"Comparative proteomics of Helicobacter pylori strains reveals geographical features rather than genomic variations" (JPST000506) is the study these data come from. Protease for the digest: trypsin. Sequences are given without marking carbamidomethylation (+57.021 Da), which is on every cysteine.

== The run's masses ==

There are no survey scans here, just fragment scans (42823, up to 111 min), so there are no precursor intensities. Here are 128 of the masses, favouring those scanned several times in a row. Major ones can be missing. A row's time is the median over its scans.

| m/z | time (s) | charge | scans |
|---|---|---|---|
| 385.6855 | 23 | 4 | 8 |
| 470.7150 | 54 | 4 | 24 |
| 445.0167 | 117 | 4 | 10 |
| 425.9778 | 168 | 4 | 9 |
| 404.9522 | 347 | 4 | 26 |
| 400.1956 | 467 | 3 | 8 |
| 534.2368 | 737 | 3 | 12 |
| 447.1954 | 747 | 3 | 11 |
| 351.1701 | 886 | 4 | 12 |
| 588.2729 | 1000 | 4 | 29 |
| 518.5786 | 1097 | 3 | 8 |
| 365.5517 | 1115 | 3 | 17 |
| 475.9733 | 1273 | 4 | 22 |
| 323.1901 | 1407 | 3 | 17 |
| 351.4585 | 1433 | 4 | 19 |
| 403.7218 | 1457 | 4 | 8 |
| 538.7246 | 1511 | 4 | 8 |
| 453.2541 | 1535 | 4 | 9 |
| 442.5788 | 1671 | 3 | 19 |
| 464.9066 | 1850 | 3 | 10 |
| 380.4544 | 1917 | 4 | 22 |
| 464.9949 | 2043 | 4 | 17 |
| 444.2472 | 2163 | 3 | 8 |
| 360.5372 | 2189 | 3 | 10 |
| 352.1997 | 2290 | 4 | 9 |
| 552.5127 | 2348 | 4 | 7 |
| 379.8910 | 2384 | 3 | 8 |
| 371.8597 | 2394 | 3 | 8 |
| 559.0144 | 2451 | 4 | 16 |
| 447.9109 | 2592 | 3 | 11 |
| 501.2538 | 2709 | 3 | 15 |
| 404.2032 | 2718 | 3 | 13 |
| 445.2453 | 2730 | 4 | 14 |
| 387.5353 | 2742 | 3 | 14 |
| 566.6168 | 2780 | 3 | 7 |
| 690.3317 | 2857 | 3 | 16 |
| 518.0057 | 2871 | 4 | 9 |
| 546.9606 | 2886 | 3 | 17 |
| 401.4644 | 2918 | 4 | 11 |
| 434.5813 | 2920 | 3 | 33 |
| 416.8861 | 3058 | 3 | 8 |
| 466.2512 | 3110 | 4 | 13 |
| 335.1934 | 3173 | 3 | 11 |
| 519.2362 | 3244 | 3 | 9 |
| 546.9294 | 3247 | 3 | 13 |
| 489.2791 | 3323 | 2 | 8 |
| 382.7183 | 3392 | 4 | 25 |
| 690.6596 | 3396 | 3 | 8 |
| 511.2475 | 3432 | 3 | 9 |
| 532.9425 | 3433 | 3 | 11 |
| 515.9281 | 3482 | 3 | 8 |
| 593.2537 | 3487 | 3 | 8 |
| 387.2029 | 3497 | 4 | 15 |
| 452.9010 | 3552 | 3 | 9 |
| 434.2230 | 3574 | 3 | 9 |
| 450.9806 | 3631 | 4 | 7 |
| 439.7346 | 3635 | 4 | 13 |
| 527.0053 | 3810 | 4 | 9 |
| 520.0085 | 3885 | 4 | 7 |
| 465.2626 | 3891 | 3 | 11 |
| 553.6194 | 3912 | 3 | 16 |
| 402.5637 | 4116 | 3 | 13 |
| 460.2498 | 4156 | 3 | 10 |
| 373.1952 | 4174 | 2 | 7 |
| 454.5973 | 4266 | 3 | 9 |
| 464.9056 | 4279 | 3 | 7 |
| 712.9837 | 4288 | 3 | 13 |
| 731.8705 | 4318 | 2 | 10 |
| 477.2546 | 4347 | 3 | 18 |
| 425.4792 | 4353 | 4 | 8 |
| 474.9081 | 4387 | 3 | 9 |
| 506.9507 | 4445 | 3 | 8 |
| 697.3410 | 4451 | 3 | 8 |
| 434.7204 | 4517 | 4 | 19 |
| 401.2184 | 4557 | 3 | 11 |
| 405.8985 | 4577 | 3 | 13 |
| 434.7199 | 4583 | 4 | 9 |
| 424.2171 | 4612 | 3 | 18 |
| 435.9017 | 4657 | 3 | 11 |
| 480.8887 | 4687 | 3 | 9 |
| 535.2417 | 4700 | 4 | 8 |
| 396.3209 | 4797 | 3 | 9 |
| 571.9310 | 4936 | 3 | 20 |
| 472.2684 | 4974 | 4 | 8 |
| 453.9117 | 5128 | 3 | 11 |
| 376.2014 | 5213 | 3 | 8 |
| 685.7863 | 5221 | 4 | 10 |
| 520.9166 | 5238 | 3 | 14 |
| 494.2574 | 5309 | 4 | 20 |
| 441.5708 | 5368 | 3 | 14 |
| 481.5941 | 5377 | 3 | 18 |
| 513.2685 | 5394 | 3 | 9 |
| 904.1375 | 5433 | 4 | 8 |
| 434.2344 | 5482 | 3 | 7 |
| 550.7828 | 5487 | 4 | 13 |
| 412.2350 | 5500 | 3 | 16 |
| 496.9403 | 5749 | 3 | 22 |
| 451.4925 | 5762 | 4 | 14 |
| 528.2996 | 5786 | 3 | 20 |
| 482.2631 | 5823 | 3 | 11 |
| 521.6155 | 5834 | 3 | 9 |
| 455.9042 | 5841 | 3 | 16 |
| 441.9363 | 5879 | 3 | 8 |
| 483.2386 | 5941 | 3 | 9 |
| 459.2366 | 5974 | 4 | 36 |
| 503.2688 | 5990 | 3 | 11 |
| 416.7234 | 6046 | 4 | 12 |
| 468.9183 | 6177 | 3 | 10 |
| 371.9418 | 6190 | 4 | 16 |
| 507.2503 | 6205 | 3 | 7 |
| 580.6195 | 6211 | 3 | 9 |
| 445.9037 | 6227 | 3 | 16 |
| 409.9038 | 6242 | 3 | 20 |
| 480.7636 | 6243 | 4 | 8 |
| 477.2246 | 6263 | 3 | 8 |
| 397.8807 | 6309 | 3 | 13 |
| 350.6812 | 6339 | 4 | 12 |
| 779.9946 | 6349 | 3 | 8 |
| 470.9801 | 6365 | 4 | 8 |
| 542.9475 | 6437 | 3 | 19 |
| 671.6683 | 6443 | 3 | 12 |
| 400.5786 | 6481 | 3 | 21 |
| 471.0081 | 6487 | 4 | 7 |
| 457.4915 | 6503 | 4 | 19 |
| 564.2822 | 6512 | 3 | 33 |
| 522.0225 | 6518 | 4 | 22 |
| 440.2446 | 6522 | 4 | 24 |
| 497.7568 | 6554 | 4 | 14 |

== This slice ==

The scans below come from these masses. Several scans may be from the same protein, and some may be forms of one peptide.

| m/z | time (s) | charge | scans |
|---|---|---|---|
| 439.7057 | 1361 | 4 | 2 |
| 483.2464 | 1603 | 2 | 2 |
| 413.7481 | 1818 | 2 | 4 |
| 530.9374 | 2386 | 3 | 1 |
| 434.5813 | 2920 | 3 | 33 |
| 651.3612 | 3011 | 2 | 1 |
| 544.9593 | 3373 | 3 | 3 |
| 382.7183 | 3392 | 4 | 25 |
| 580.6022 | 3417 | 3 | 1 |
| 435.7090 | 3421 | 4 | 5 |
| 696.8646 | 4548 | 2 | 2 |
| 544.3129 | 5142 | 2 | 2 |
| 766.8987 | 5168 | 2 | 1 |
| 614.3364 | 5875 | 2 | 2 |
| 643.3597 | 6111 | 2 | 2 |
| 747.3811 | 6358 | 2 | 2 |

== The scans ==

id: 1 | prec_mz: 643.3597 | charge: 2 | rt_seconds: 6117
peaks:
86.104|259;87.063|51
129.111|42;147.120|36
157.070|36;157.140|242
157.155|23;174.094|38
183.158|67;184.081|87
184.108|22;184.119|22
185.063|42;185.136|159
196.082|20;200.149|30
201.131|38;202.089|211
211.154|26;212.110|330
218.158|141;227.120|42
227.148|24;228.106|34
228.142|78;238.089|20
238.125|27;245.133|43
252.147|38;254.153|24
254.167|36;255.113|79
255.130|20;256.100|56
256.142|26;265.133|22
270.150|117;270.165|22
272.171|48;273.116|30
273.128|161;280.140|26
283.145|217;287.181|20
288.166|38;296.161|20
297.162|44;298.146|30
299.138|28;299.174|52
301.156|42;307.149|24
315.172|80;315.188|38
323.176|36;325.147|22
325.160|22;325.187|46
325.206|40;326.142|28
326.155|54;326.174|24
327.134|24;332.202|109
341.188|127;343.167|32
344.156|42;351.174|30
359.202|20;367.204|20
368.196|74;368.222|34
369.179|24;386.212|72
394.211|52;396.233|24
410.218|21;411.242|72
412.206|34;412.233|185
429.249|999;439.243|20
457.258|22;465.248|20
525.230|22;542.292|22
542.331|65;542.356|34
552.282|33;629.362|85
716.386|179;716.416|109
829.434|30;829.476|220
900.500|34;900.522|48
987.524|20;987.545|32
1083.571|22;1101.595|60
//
Peptide: AINSAISSLPNAK (very high, 99%)
Protein: SabA N-terminal extracellular adhesion domain-containing protein (B0X41_06135, A0AB36KF49)
Annotated peaks: 299.174 b3 | 315.172 y3-NH3 | 315.188 y6 2+ | 325.187 internal-LPN | 368.196 b4-H2O | 369.179 b4-NH3 | 429.249 y4 | 542.292 y11-H2O 2+ | 542.331 y5 | 629.362 y6 | 716.386 y7 | 829.476 y8 | 900.522 y9 | 987.545 y10 | 1083.571 y11-H2O | 1101.595 y11

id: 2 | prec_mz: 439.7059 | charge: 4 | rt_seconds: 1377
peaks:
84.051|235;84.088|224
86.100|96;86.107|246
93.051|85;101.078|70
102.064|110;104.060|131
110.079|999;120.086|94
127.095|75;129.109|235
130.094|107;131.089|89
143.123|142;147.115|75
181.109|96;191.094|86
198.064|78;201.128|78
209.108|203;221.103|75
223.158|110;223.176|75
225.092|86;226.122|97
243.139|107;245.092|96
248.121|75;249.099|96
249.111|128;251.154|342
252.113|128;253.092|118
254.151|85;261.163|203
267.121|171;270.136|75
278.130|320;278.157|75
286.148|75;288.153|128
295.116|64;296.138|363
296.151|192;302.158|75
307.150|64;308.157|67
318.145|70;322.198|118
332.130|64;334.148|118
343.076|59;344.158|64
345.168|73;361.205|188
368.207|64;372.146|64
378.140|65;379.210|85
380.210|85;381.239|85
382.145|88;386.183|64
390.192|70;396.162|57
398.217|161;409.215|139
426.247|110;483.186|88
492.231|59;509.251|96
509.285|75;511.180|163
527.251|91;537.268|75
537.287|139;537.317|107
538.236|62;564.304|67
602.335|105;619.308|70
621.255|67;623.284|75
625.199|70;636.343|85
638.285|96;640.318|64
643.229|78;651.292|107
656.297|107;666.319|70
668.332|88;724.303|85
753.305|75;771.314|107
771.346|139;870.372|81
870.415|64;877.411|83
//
Peptide: SAHLQMM(ox)AVDEEHNK (moderate, 75%) or SAHLQM(ox)MAVDEEHNK (very low, 20%)
Protein: Protein translocase subunit SecD (secD, O26074)
Annotated peaks for the leading candidate: 147.115 y1 | 191.094 y3-NH3 2+ | 278.130 b3-H2O | 296.138 b3 | 398.217 y3 | 409.215 b4 | 509.251 y4-H2O | 509.285 a5 | 527.251 y4 | 537.287 b5 | 638.285 y5-H2O | 651.292 b6-NH3 | 656.297 y5 | 668.332 b6 | 753.305 y6-H2O | 771.314 y6 | 870.415 y7

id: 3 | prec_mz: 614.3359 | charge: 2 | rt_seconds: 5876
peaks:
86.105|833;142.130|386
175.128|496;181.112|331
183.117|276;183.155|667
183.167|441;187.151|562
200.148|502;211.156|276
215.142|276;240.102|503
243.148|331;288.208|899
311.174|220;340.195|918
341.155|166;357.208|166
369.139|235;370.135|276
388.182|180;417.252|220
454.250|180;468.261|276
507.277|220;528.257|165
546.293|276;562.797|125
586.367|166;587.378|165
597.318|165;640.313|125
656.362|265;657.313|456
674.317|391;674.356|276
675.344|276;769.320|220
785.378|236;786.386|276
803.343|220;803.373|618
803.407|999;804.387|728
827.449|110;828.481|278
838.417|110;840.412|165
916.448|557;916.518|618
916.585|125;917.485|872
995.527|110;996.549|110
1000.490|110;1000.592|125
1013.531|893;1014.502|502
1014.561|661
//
Peptide: LTPLEQEELR (very high, 99%)
Protein: Protein translocase subunit SecD (secD, O26074)
Annotated peaks: 215.142 b2 | 288.208 y2 | 417.252 y3 | 507.277 y8 2+ | 546.293 y4 | 657.313 y5-NH3 | 674.356 y5 | 785.378 y6-H2O | 786.386 y6-NH3 | 803.407 y6 | 995.527 y8-H2O | 1013.531 y8

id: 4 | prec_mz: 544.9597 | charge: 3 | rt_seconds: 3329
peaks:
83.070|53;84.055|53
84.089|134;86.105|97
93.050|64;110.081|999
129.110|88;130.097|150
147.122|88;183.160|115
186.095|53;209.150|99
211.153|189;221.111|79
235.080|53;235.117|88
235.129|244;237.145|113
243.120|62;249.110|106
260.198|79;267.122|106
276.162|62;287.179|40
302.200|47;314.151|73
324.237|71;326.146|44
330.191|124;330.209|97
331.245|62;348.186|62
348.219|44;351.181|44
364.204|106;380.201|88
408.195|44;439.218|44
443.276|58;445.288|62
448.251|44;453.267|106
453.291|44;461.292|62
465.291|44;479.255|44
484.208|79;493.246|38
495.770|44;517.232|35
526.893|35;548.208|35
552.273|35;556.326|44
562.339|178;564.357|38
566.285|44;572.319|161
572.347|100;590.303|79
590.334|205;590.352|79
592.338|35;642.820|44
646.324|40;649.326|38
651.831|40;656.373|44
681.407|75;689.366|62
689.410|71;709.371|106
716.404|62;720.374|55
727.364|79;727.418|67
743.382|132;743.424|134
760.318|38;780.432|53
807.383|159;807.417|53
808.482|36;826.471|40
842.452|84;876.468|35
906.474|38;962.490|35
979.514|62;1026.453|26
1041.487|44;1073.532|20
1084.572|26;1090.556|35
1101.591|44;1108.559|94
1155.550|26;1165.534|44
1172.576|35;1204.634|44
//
Peptide: HPLLEHVSM(ox)QNALK (very high, 99%)
Protein: Polyamine aminopropyltransferase (speE, O25503)
Annotated peaks: 235.117 b2 | 260.198 y2 | 330.191 b3-H2O | 364.204 b6 2+ | 443.276 b4-H2O | 445.288 y4 | 448.251 b8-H2O 2+ | 461.292 b4 | 562.339 a5 | 572.319 b5-H2O | 590.334 b5 | 642.820 b11-H2O 2+ | 651.831 b11 2+ | 656.373 y6-CH4SO | 709.371 b6-H2O | 720.374 y6 | 807.417 y7 | 826.471 b7 | 906.474 y8 | 1155.550 y10-NH3 | 1172.576 y10

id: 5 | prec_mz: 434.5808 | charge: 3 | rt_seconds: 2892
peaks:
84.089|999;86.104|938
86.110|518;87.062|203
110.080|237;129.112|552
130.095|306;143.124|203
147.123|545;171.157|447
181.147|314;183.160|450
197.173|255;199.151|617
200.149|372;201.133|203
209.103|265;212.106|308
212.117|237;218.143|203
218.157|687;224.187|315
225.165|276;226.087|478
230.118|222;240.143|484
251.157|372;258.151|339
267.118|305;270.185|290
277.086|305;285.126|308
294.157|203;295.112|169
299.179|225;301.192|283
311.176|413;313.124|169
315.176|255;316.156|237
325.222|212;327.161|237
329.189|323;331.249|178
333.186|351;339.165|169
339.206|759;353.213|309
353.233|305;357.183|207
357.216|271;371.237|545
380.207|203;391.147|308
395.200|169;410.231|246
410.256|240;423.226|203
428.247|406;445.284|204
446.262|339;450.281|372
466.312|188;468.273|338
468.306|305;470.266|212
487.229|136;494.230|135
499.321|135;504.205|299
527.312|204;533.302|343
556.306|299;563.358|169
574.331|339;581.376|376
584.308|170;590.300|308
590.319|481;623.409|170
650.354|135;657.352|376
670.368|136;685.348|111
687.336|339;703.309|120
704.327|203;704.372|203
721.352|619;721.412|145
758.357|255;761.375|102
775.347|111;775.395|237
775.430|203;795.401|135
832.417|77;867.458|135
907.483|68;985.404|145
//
Peptide: VVASAVANGSLDAK (high, 90%)
Protein: Large ribosomal subunit protein uL22 (rplV, P56047)
Annotated peaks: 270.185 b3 | 316.156 y3-NH3 | 339.206 b4-H2O | 357.216 b4 | 428.247 b5 | 446.262 y4 | 527.312 b6 | 533.302 y5 | 590.319 y6 | 687.336 y7-NH3 | 758.357 y8-NH3 | 775.395 y8

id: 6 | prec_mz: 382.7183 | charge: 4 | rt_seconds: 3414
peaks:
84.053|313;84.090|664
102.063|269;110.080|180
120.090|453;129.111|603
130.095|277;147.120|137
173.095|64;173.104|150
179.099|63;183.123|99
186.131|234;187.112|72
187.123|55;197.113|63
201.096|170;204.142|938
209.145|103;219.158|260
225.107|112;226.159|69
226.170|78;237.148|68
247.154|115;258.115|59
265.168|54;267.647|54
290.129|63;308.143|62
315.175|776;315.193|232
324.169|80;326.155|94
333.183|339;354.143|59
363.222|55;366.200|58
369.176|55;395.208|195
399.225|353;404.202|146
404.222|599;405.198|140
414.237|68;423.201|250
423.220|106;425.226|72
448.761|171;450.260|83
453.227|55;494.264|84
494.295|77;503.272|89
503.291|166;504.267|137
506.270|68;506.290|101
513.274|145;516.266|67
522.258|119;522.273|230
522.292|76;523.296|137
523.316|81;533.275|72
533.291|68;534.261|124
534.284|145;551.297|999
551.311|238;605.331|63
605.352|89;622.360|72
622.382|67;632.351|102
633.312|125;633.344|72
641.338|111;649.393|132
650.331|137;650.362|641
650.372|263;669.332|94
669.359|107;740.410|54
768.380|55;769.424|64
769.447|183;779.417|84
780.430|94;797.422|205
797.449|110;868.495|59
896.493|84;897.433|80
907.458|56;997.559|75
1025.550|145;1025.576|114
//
Peptide: KPTSHVFVEVAEGK (very high, 99%)
Protein: Large ribosomal subunit protein uL22 (rplV, P56047)
Annotated peaks: 187.112 y2-NH3 | 226.159 b2 | 324.169 internal-SHV | 333.183 y3 | 366.200 y7 2+ | 399.225 b7 2+ | 404.222 y4 | 414.237 b4 | 423.201 internal-PTSH | 448.761 b8 2+ | 503.291 y5 | 504.267 b9-H2O 2+ | 513.274 b9 2+ | 522.273 internal-PTSHV | 533.291 b5-H2O | 534.261 b5-NH3 | 551.297 b5 | 632.351 b6-H2O | 633.344 b6-NH3 | 650.362 b6 | 779.417 b7-H2O | 797.422 b7 | 896.493 b8 | 997.559 a9 | 1025.550 b9

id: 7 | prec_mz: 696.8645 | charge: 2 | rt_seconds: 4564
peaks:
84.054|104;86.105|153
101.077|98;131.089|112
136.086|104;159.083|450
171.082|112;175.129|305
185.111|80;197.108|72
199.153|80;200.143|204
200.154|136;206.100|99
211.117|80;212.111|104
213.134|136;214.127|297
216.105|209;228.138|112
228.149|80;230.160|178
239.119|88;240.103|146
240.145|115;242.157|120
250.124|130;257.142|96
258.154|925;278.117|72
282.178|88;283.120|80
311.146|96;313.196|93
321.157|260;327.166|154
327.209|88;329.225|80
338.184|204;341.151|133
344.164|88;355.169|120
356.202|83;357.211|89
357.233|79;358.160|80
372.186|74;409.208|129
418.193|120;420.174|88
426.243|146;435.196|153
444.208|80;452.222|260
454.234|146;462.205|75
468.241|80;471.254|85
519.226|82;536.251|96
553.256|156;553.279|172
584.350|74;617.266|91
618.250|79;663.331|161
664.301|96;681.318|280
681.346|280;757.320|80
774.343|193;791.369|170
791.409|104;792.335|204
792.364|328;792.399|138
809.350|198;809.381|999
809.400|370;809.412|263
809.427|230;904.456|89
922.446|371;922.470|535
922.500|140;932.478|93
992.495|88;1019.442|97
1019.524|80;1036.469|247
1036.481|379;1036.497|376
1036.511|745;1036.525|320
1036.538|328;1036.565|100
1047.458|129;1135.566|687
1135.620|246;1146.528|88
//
Peptide: TGVVNIQQTNYR (very high, 99%)
Protein: SabA N-terminal extracellular adhesion domain-containing protein (B0X41_06135, A0AB36KF49)
Annotated peaks: 321.157 y2-NH3 | 338.184 y2 | 357.211 b4 | 435.196 y3-NH3 | 452.222 y3 | 454.234 b5-NH3 | 471.254 b5 | 536.251 y4-NH3 | 553.279 y4 | 584.350 b6 | 663.331 y5-H2O | 664.301 y5-NH3 | 681.318 y5 | 791.369 y6-H2O | 792.364 y6-NH3 | 809.381 y6 | 904.456 y7-H2O | 922.470 y7 | 1036.511 y8 | 1135.566 y9

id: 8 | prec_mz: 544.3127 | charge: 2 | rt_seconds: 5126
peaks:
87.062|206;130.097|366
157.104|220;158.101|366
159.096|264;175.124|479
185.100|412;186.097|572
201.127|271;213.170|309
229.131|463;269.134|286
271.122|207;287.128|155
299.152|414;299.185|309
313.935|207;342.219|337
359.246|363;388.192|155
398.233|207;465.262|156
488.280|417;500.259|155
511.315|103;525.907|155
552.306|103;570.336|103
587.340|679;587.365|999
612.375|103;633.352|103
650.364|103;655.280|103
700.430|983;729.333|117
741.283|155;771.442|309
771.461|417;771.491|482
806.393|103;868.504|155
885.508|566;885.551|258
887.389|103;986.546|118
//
Peptide: TTNAIVEIAR (very high, 99%)
Protein: Glycerol-3-phosphate dehydrogenase [NAD(P)+] (gpsA, O25614)
Annotated peaks: 229.131 y2-NH3 | 342.219 y3-NH3 | 359.246 y3 | 488.280 y4 | 587.340 y5 | 700.430 y6 | 771.461 y7 | 868.504 y8-NH3 | 885.508 y8 | 986.546 y9

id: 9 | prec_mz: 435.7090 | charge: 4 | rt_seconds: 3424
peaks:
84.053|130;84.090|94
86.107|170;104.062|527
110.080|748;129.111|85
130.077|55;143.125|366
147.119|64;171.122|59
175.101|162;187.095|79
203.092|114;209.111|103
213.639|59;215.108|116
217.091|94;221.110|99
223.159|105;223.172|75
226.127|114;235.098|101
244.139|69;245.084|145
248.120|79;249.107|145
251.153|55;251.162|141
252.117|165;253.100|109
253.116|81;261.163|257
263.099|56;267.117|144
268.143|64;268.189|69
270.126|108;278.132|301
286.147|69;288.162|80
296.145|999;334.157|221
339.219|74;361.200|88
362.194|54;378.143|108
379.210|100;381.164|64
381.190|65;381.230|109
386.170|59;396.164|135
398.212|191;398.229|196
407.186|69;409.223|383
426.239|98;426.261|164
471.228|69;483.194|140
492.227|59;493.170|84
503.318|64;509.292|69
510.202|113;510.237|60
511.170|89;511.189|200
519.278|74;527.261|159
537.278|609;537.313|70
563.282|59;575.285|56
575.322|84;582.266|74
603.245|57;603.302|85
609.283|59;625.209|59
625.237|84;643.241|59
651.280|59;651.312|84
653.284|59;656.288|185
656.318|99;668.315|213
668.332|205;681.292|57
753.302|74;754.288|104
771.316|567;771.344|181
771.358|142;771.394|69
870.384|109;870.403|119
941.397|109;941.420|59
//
Peptide: SAHLQMMAVDEEHNK (very high, 99%)
Protein: Protein translocase subunit SecD (secD, O26074)
Annotated peaks: 268.143 a3 | 379.210 internal-HLQ | 381.190 y3-NH3 | 386.170 y6 2+ | 398.212 y3 | 409.223 b4 | 471.228 y8 2+ | 510.237 y4-NH3 | 527.261 y4 | 537.278 b5 | 651.280 b6-NH3 | 656.288 y5 | 668.315 b6 | 753.302 y6-H2O | 754.288 y6-NH3 | 771.316 y6 | 870.403 b8 | 941.420 y8

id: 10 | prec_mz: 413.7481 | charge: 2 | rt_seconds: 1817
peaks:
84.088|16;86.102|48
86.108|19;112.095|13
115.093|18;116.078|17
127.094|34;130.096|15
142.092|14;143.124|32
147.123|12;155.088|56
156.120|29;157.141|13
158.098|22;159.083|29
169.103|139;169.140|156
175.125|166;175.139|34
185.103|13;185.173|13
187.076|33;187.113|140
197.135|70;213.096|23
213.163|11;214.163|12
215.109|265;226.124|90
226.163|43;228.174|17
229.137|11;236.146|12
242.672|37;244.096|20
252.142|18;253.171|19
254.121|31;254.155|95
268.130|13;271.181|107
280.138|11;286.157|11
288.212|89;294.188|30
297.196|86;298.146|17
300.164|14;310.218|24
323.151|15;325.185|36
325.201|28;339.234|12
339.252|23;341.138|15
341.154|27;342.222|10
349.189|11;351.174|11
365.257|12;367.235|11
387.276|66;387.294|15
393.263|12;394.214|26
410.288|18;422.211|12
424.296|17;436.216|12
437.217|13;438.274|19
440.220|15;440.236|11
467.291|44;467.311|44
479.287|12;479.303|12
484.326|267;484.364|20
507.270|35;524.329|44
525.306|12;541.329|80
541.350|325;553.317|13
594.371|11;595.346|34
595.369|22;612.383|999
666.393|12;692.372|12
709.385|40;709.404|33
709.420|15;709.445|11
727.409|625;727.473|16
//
Peptide: VDAGPVLR (very high, 99%)
Protein: Large ribosomal subunit protein uL22 (rplV, P56047)
Annotated peaks: 213.163 internal-VL | 242.672 y4 2+ | 244.096 internal-DAG | 268.130 b3-H2O | 271.181 y5 2+ | 310.218 internal-PVL | 367.235 internal-GPVL | 387.276 y3 | 422.211 b5-H2O | 440.220 b5 | 467.291 y4-NH3 | 484.326 y4 | 524.329 y5-NH3 | 541.350 y5 | 595.346 y6-NH3 | 612.383 y6 | 709.404 y7-H2O | 727.409 y7

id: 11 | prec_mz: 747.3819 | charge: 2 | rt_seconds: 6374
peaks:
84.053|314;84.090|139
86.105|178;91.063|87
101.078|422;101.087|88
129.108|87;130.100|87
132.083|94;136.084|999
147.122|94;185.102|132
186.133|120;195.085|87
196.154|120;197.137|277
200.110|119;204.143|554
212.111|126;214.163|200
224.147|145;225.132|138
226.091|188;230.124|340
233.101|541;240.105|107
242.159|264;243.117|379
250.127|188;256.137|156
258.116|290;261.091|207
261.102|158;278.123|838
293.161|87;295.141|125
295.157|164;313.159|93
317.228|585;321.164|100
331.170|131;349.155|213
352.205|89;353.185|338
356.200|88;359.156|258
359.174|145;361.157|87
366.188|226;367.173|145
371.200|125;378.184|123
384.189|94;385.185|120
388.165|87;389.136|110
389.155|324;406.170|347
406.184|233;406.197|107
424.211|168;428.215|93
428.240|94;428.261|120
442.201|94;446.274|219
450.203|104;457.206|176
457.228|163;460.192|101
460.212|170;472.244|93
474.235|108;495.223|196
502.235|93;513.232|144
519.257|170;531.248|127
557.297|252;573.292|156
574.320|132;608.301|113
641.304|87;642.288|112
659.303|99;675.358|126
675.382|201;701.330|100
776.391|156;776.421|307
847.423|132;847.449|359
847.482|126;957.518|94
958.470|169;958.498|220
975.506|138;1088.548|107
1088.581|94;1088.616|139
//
Peptide: YNQLQATTQELGK (high, 90%)
Protein: a variant or close relative of SabA N-terminal extracellular adhesion domain-containing protein (B0X41_06135, A0AB36KF49)
Annotated peaks: 261.091 b2-NH3 | 378.184 a3 | 388.165 b3-H2O | 406.170 b3 | 502.235 b4-NH3 | 519.257 b4 | 557.297 y5-NH3 | 574.320 y5 | 675.358 y6 | 701.330 b6-NH3 | 776.421 y7 | 847.449 y8 | 957.518 y9-H2O | 958.470 y9-NH3 | 975.506 y9 | 1088.581 y10

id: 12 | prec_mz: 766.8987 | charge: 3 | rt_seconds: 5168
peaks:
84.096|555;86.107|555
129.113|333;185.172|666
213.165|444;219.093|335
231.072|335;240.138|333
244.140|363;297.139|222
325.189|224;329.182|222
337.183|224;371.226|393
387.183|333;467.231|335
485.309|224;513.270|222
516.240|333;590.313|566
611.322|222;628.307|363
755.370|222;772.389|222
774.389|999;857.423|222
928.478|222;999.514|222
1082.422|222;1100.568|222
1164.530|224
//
Peptide: unidentified

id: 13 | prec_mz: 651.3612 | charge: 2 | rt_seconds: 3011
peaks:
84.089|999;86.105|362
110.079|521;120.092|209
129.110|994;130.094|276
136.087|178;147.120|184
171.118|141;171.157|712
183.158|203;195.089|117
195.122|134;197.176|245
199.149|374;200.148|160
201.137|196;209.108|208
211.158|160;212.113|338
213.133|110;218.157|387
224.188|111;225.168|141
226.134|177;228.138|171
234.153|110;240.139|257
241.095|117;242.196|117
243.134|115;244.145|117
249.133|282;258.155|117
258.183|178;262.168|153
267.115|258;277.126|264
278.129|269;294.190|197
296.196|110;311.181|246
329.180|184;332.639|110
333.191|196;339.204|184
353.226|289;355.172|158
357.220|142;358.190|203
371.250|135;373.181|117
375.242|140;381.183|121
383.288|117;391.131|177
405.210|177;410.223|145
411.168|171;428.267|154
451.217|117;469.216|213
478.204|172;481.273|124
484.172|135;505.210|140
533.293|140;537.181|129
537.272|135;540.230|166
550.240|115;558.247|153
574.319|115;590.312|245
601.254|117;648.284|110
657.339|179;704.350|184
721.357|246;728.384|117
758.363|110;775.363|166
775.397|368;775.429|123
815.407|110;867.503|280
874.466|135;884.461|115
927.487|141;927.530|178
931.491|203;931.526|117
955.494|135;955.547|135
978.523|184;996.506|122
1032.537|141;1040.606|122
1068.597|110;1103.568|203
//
The same neutral mass as scan 5, at another charge, but 2 min later. The peaks in common include that scan's b4, y5, y6 and y8.
Peptide: VVASAVANGSLDAK (high, 90%)
Protein: Large ribosomal subunit protein uL22 (rplV, P56047)
Annotated peaks: 339.204 b4-H2O | 357.220 b4 | 533.293 y5 | 590.312 y6 | 704.350 y7 | 758.363 y8-NH3 | 775.397 y8 | 874.466 y9 | 927.487 y10-H2O | 1032.537 y11 | 1103.568 y12

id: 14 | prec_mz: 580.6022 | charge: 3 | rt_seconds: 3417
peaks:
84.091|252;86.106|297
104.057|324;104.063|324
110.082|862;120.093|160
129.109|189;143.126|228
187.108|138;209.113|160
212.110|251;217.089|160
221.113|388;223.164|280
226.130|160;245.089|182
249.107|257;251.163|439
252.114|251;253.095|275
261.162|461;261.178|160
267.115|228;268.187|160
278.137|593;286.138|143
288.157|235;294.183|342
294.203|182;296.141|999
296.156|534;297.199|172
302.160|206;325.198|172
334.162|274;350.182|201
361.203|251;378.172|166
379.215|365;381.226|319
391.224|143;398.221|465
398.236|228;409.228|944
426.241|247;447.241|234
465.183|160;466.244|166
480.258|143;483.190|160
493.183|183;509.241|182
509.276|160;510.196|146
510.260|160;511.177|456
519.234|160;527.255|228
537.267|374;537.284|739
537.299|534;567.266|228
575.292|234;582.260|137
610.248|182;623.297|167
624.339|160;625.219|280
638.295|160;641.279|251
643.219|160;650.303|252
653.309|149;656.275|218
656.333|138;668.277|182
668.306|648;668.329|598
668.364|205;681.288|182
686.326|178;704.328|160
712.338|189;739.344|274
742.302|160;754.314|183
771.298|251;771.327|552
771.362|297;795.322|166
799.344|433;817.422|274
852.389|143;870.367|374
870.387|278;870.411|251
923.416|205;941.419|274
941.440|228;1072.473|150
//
Same neutral mass as scan 9, at another charge and at about the same time. Shared peaks include that scan's b5, b6, b8, y3, y4, y6 and y8.
Peptide: SAHLQMMAVDEEHNK (very high, 99%)
Protein: Protein translocase subunit SecD (secD, O26074)
Annotated peaks: 286.138 internal-AVD | 296.141 b3 | 398.221 y3 | 509.241 y4-H2O | 510.196 internal-EEHN | 511.177 internal-DEEH | 527.255 y4 | 537.284 b5 | 638.295 y5-H2O | 650.303 b6-H2O | 668.329 b6 | 754.314 y6-NH3 | 771.327 y6 | 799.344 b7 | 852.389 b8-H2O | 870.387 b8 | 923.416 y8-H2O | 941.440 y8 | 1072.473 y9

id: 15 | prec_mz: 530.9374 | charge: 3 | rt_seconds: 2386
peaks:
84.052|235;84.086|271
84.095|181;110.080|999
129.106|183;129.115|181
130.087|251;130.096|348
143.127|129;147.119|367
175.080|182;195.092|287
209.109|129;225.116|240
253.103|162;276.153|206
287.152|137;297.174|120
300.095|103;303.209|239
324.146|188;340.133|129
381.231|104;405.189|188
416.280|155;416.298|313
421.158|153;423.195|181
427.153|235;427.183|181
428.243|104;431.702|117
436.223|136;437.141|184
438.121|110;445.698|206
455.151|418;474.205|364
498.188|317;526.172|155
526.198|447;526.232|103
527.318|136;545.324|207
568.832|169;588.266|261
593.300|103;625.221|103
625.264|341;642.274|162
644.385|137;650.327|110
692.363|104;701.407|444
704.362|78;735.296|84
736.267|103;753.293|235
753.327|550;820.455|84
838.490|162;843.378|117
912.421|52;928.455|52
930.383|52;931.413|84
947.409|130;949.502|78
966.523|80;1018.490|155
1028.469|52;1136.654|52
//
Peptide: DSDHVAQHGVELGVK (very high, 99%)
Protein: a variant or close relative of SabA N-terminal extracellular adhesion domain-containing protein (B0X41_06135, A0AB36KF49)
Annotated peaks: 130.087 y1-NH3 | 303.209 y3 | 416.280 y4 | 437.141 b4-H2O | 445.698 b8 2+ | 455.151 b4 | 474.205 b9 2+ | 527.318 y5-H2O | 545.324 y5 | 568.832 y11 2+ | 588.266 b11 2+ | 625.264 b6 | 701.407 y7 | 735.296 b7-H2O | 753.327 b7 | 820.455 y8-H2O | 838.490 y8 | 930.383 b9-NH3 | 947.409 b9 | 949.502 y9-NH3 | 966.523 y9 | 1028.469 b10-H2O | 1136.654 y11

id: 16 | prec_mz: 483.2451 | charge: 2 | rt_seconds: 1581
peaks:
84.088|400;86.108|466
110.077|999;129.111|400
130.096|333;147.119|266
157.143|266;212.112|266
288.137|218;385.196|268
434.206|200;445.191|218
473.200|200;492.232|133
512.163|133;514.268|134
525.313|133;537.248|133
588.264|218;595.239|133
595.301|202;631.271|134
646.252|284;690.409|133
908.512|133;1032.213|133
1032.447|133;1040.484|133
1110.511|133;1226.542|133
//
Peptide: unknown

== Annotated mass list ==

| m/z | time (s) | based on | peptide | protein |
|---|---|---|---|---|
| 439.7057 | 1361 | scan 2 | SAHLQMM(ox)AVDEEHNK (site uncertain) | secD |
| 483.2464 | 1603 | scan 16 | unknown | - |
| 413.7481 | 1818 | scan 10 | VDAGPVLR | rplV |
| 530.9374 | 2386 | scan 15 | DSDHVAQHGVELGVK | a variant or close relative of SabA N-terminal extracellular adhesion domain-containing protein (A0AB36KF49) |
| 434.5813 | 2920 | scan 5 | VVASAVANGSLDAK | rplV |
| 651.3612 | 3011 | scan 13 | VVASAVANGSLDAK | rplV |
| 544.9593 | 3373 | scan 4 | HPLLEHVSM(ox)QNALK | speE |
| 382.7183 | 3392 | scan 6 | KPTSHVFVEVAEGK | rplV |
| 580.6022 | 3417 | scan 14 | SAHLQMMAVDEEHNK | secD |
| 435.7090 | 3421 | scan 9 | SAHLQMMAVDEEHNK | secD |
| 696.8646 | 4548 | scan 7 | TGVVNIQQTNYR | SabA N-terminal extracellular adhesion domain-containing protein (A0AB36KF49) |
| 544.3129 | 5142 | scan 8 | TTNAIVEIAR | gpsA |
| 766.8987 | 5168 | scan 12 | unknown | - |
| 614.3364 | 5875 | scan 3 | LTPLEQEELR | secD |
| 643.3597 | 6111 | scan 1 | AINSAISSLPNAK | SabA N-terminal extracellular adhesion domain-containing protein (A0AB36KF49) |
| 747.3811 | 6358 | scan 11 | YNQLQATTQELGK | a variant or close relative of SabA N-terminal extracellular adhesion domain-containing protein (A0AB36KF49) |

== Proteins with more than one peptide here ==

- Scans 1, 7, 11 and 15: 4 peptides of SabA N-terminal extracellular adhesion domain-containing protein (B0X41_06135, A0AB36KF49) or of its close relatives.
- Scans 2, 3, 9 and 14: 2 peptides of Protein translocase subunit SecD (secD, O26074). These scans cover residues 127-136 and 192-206 of its 525 residues.
- Scans 5, 6, 10 and 13: 3 peptides of Large ribosomal subunit protein uL22 (rplV, P56047). These scans cover residues 49-62, 71-78 and 93-106 of its 122 residues.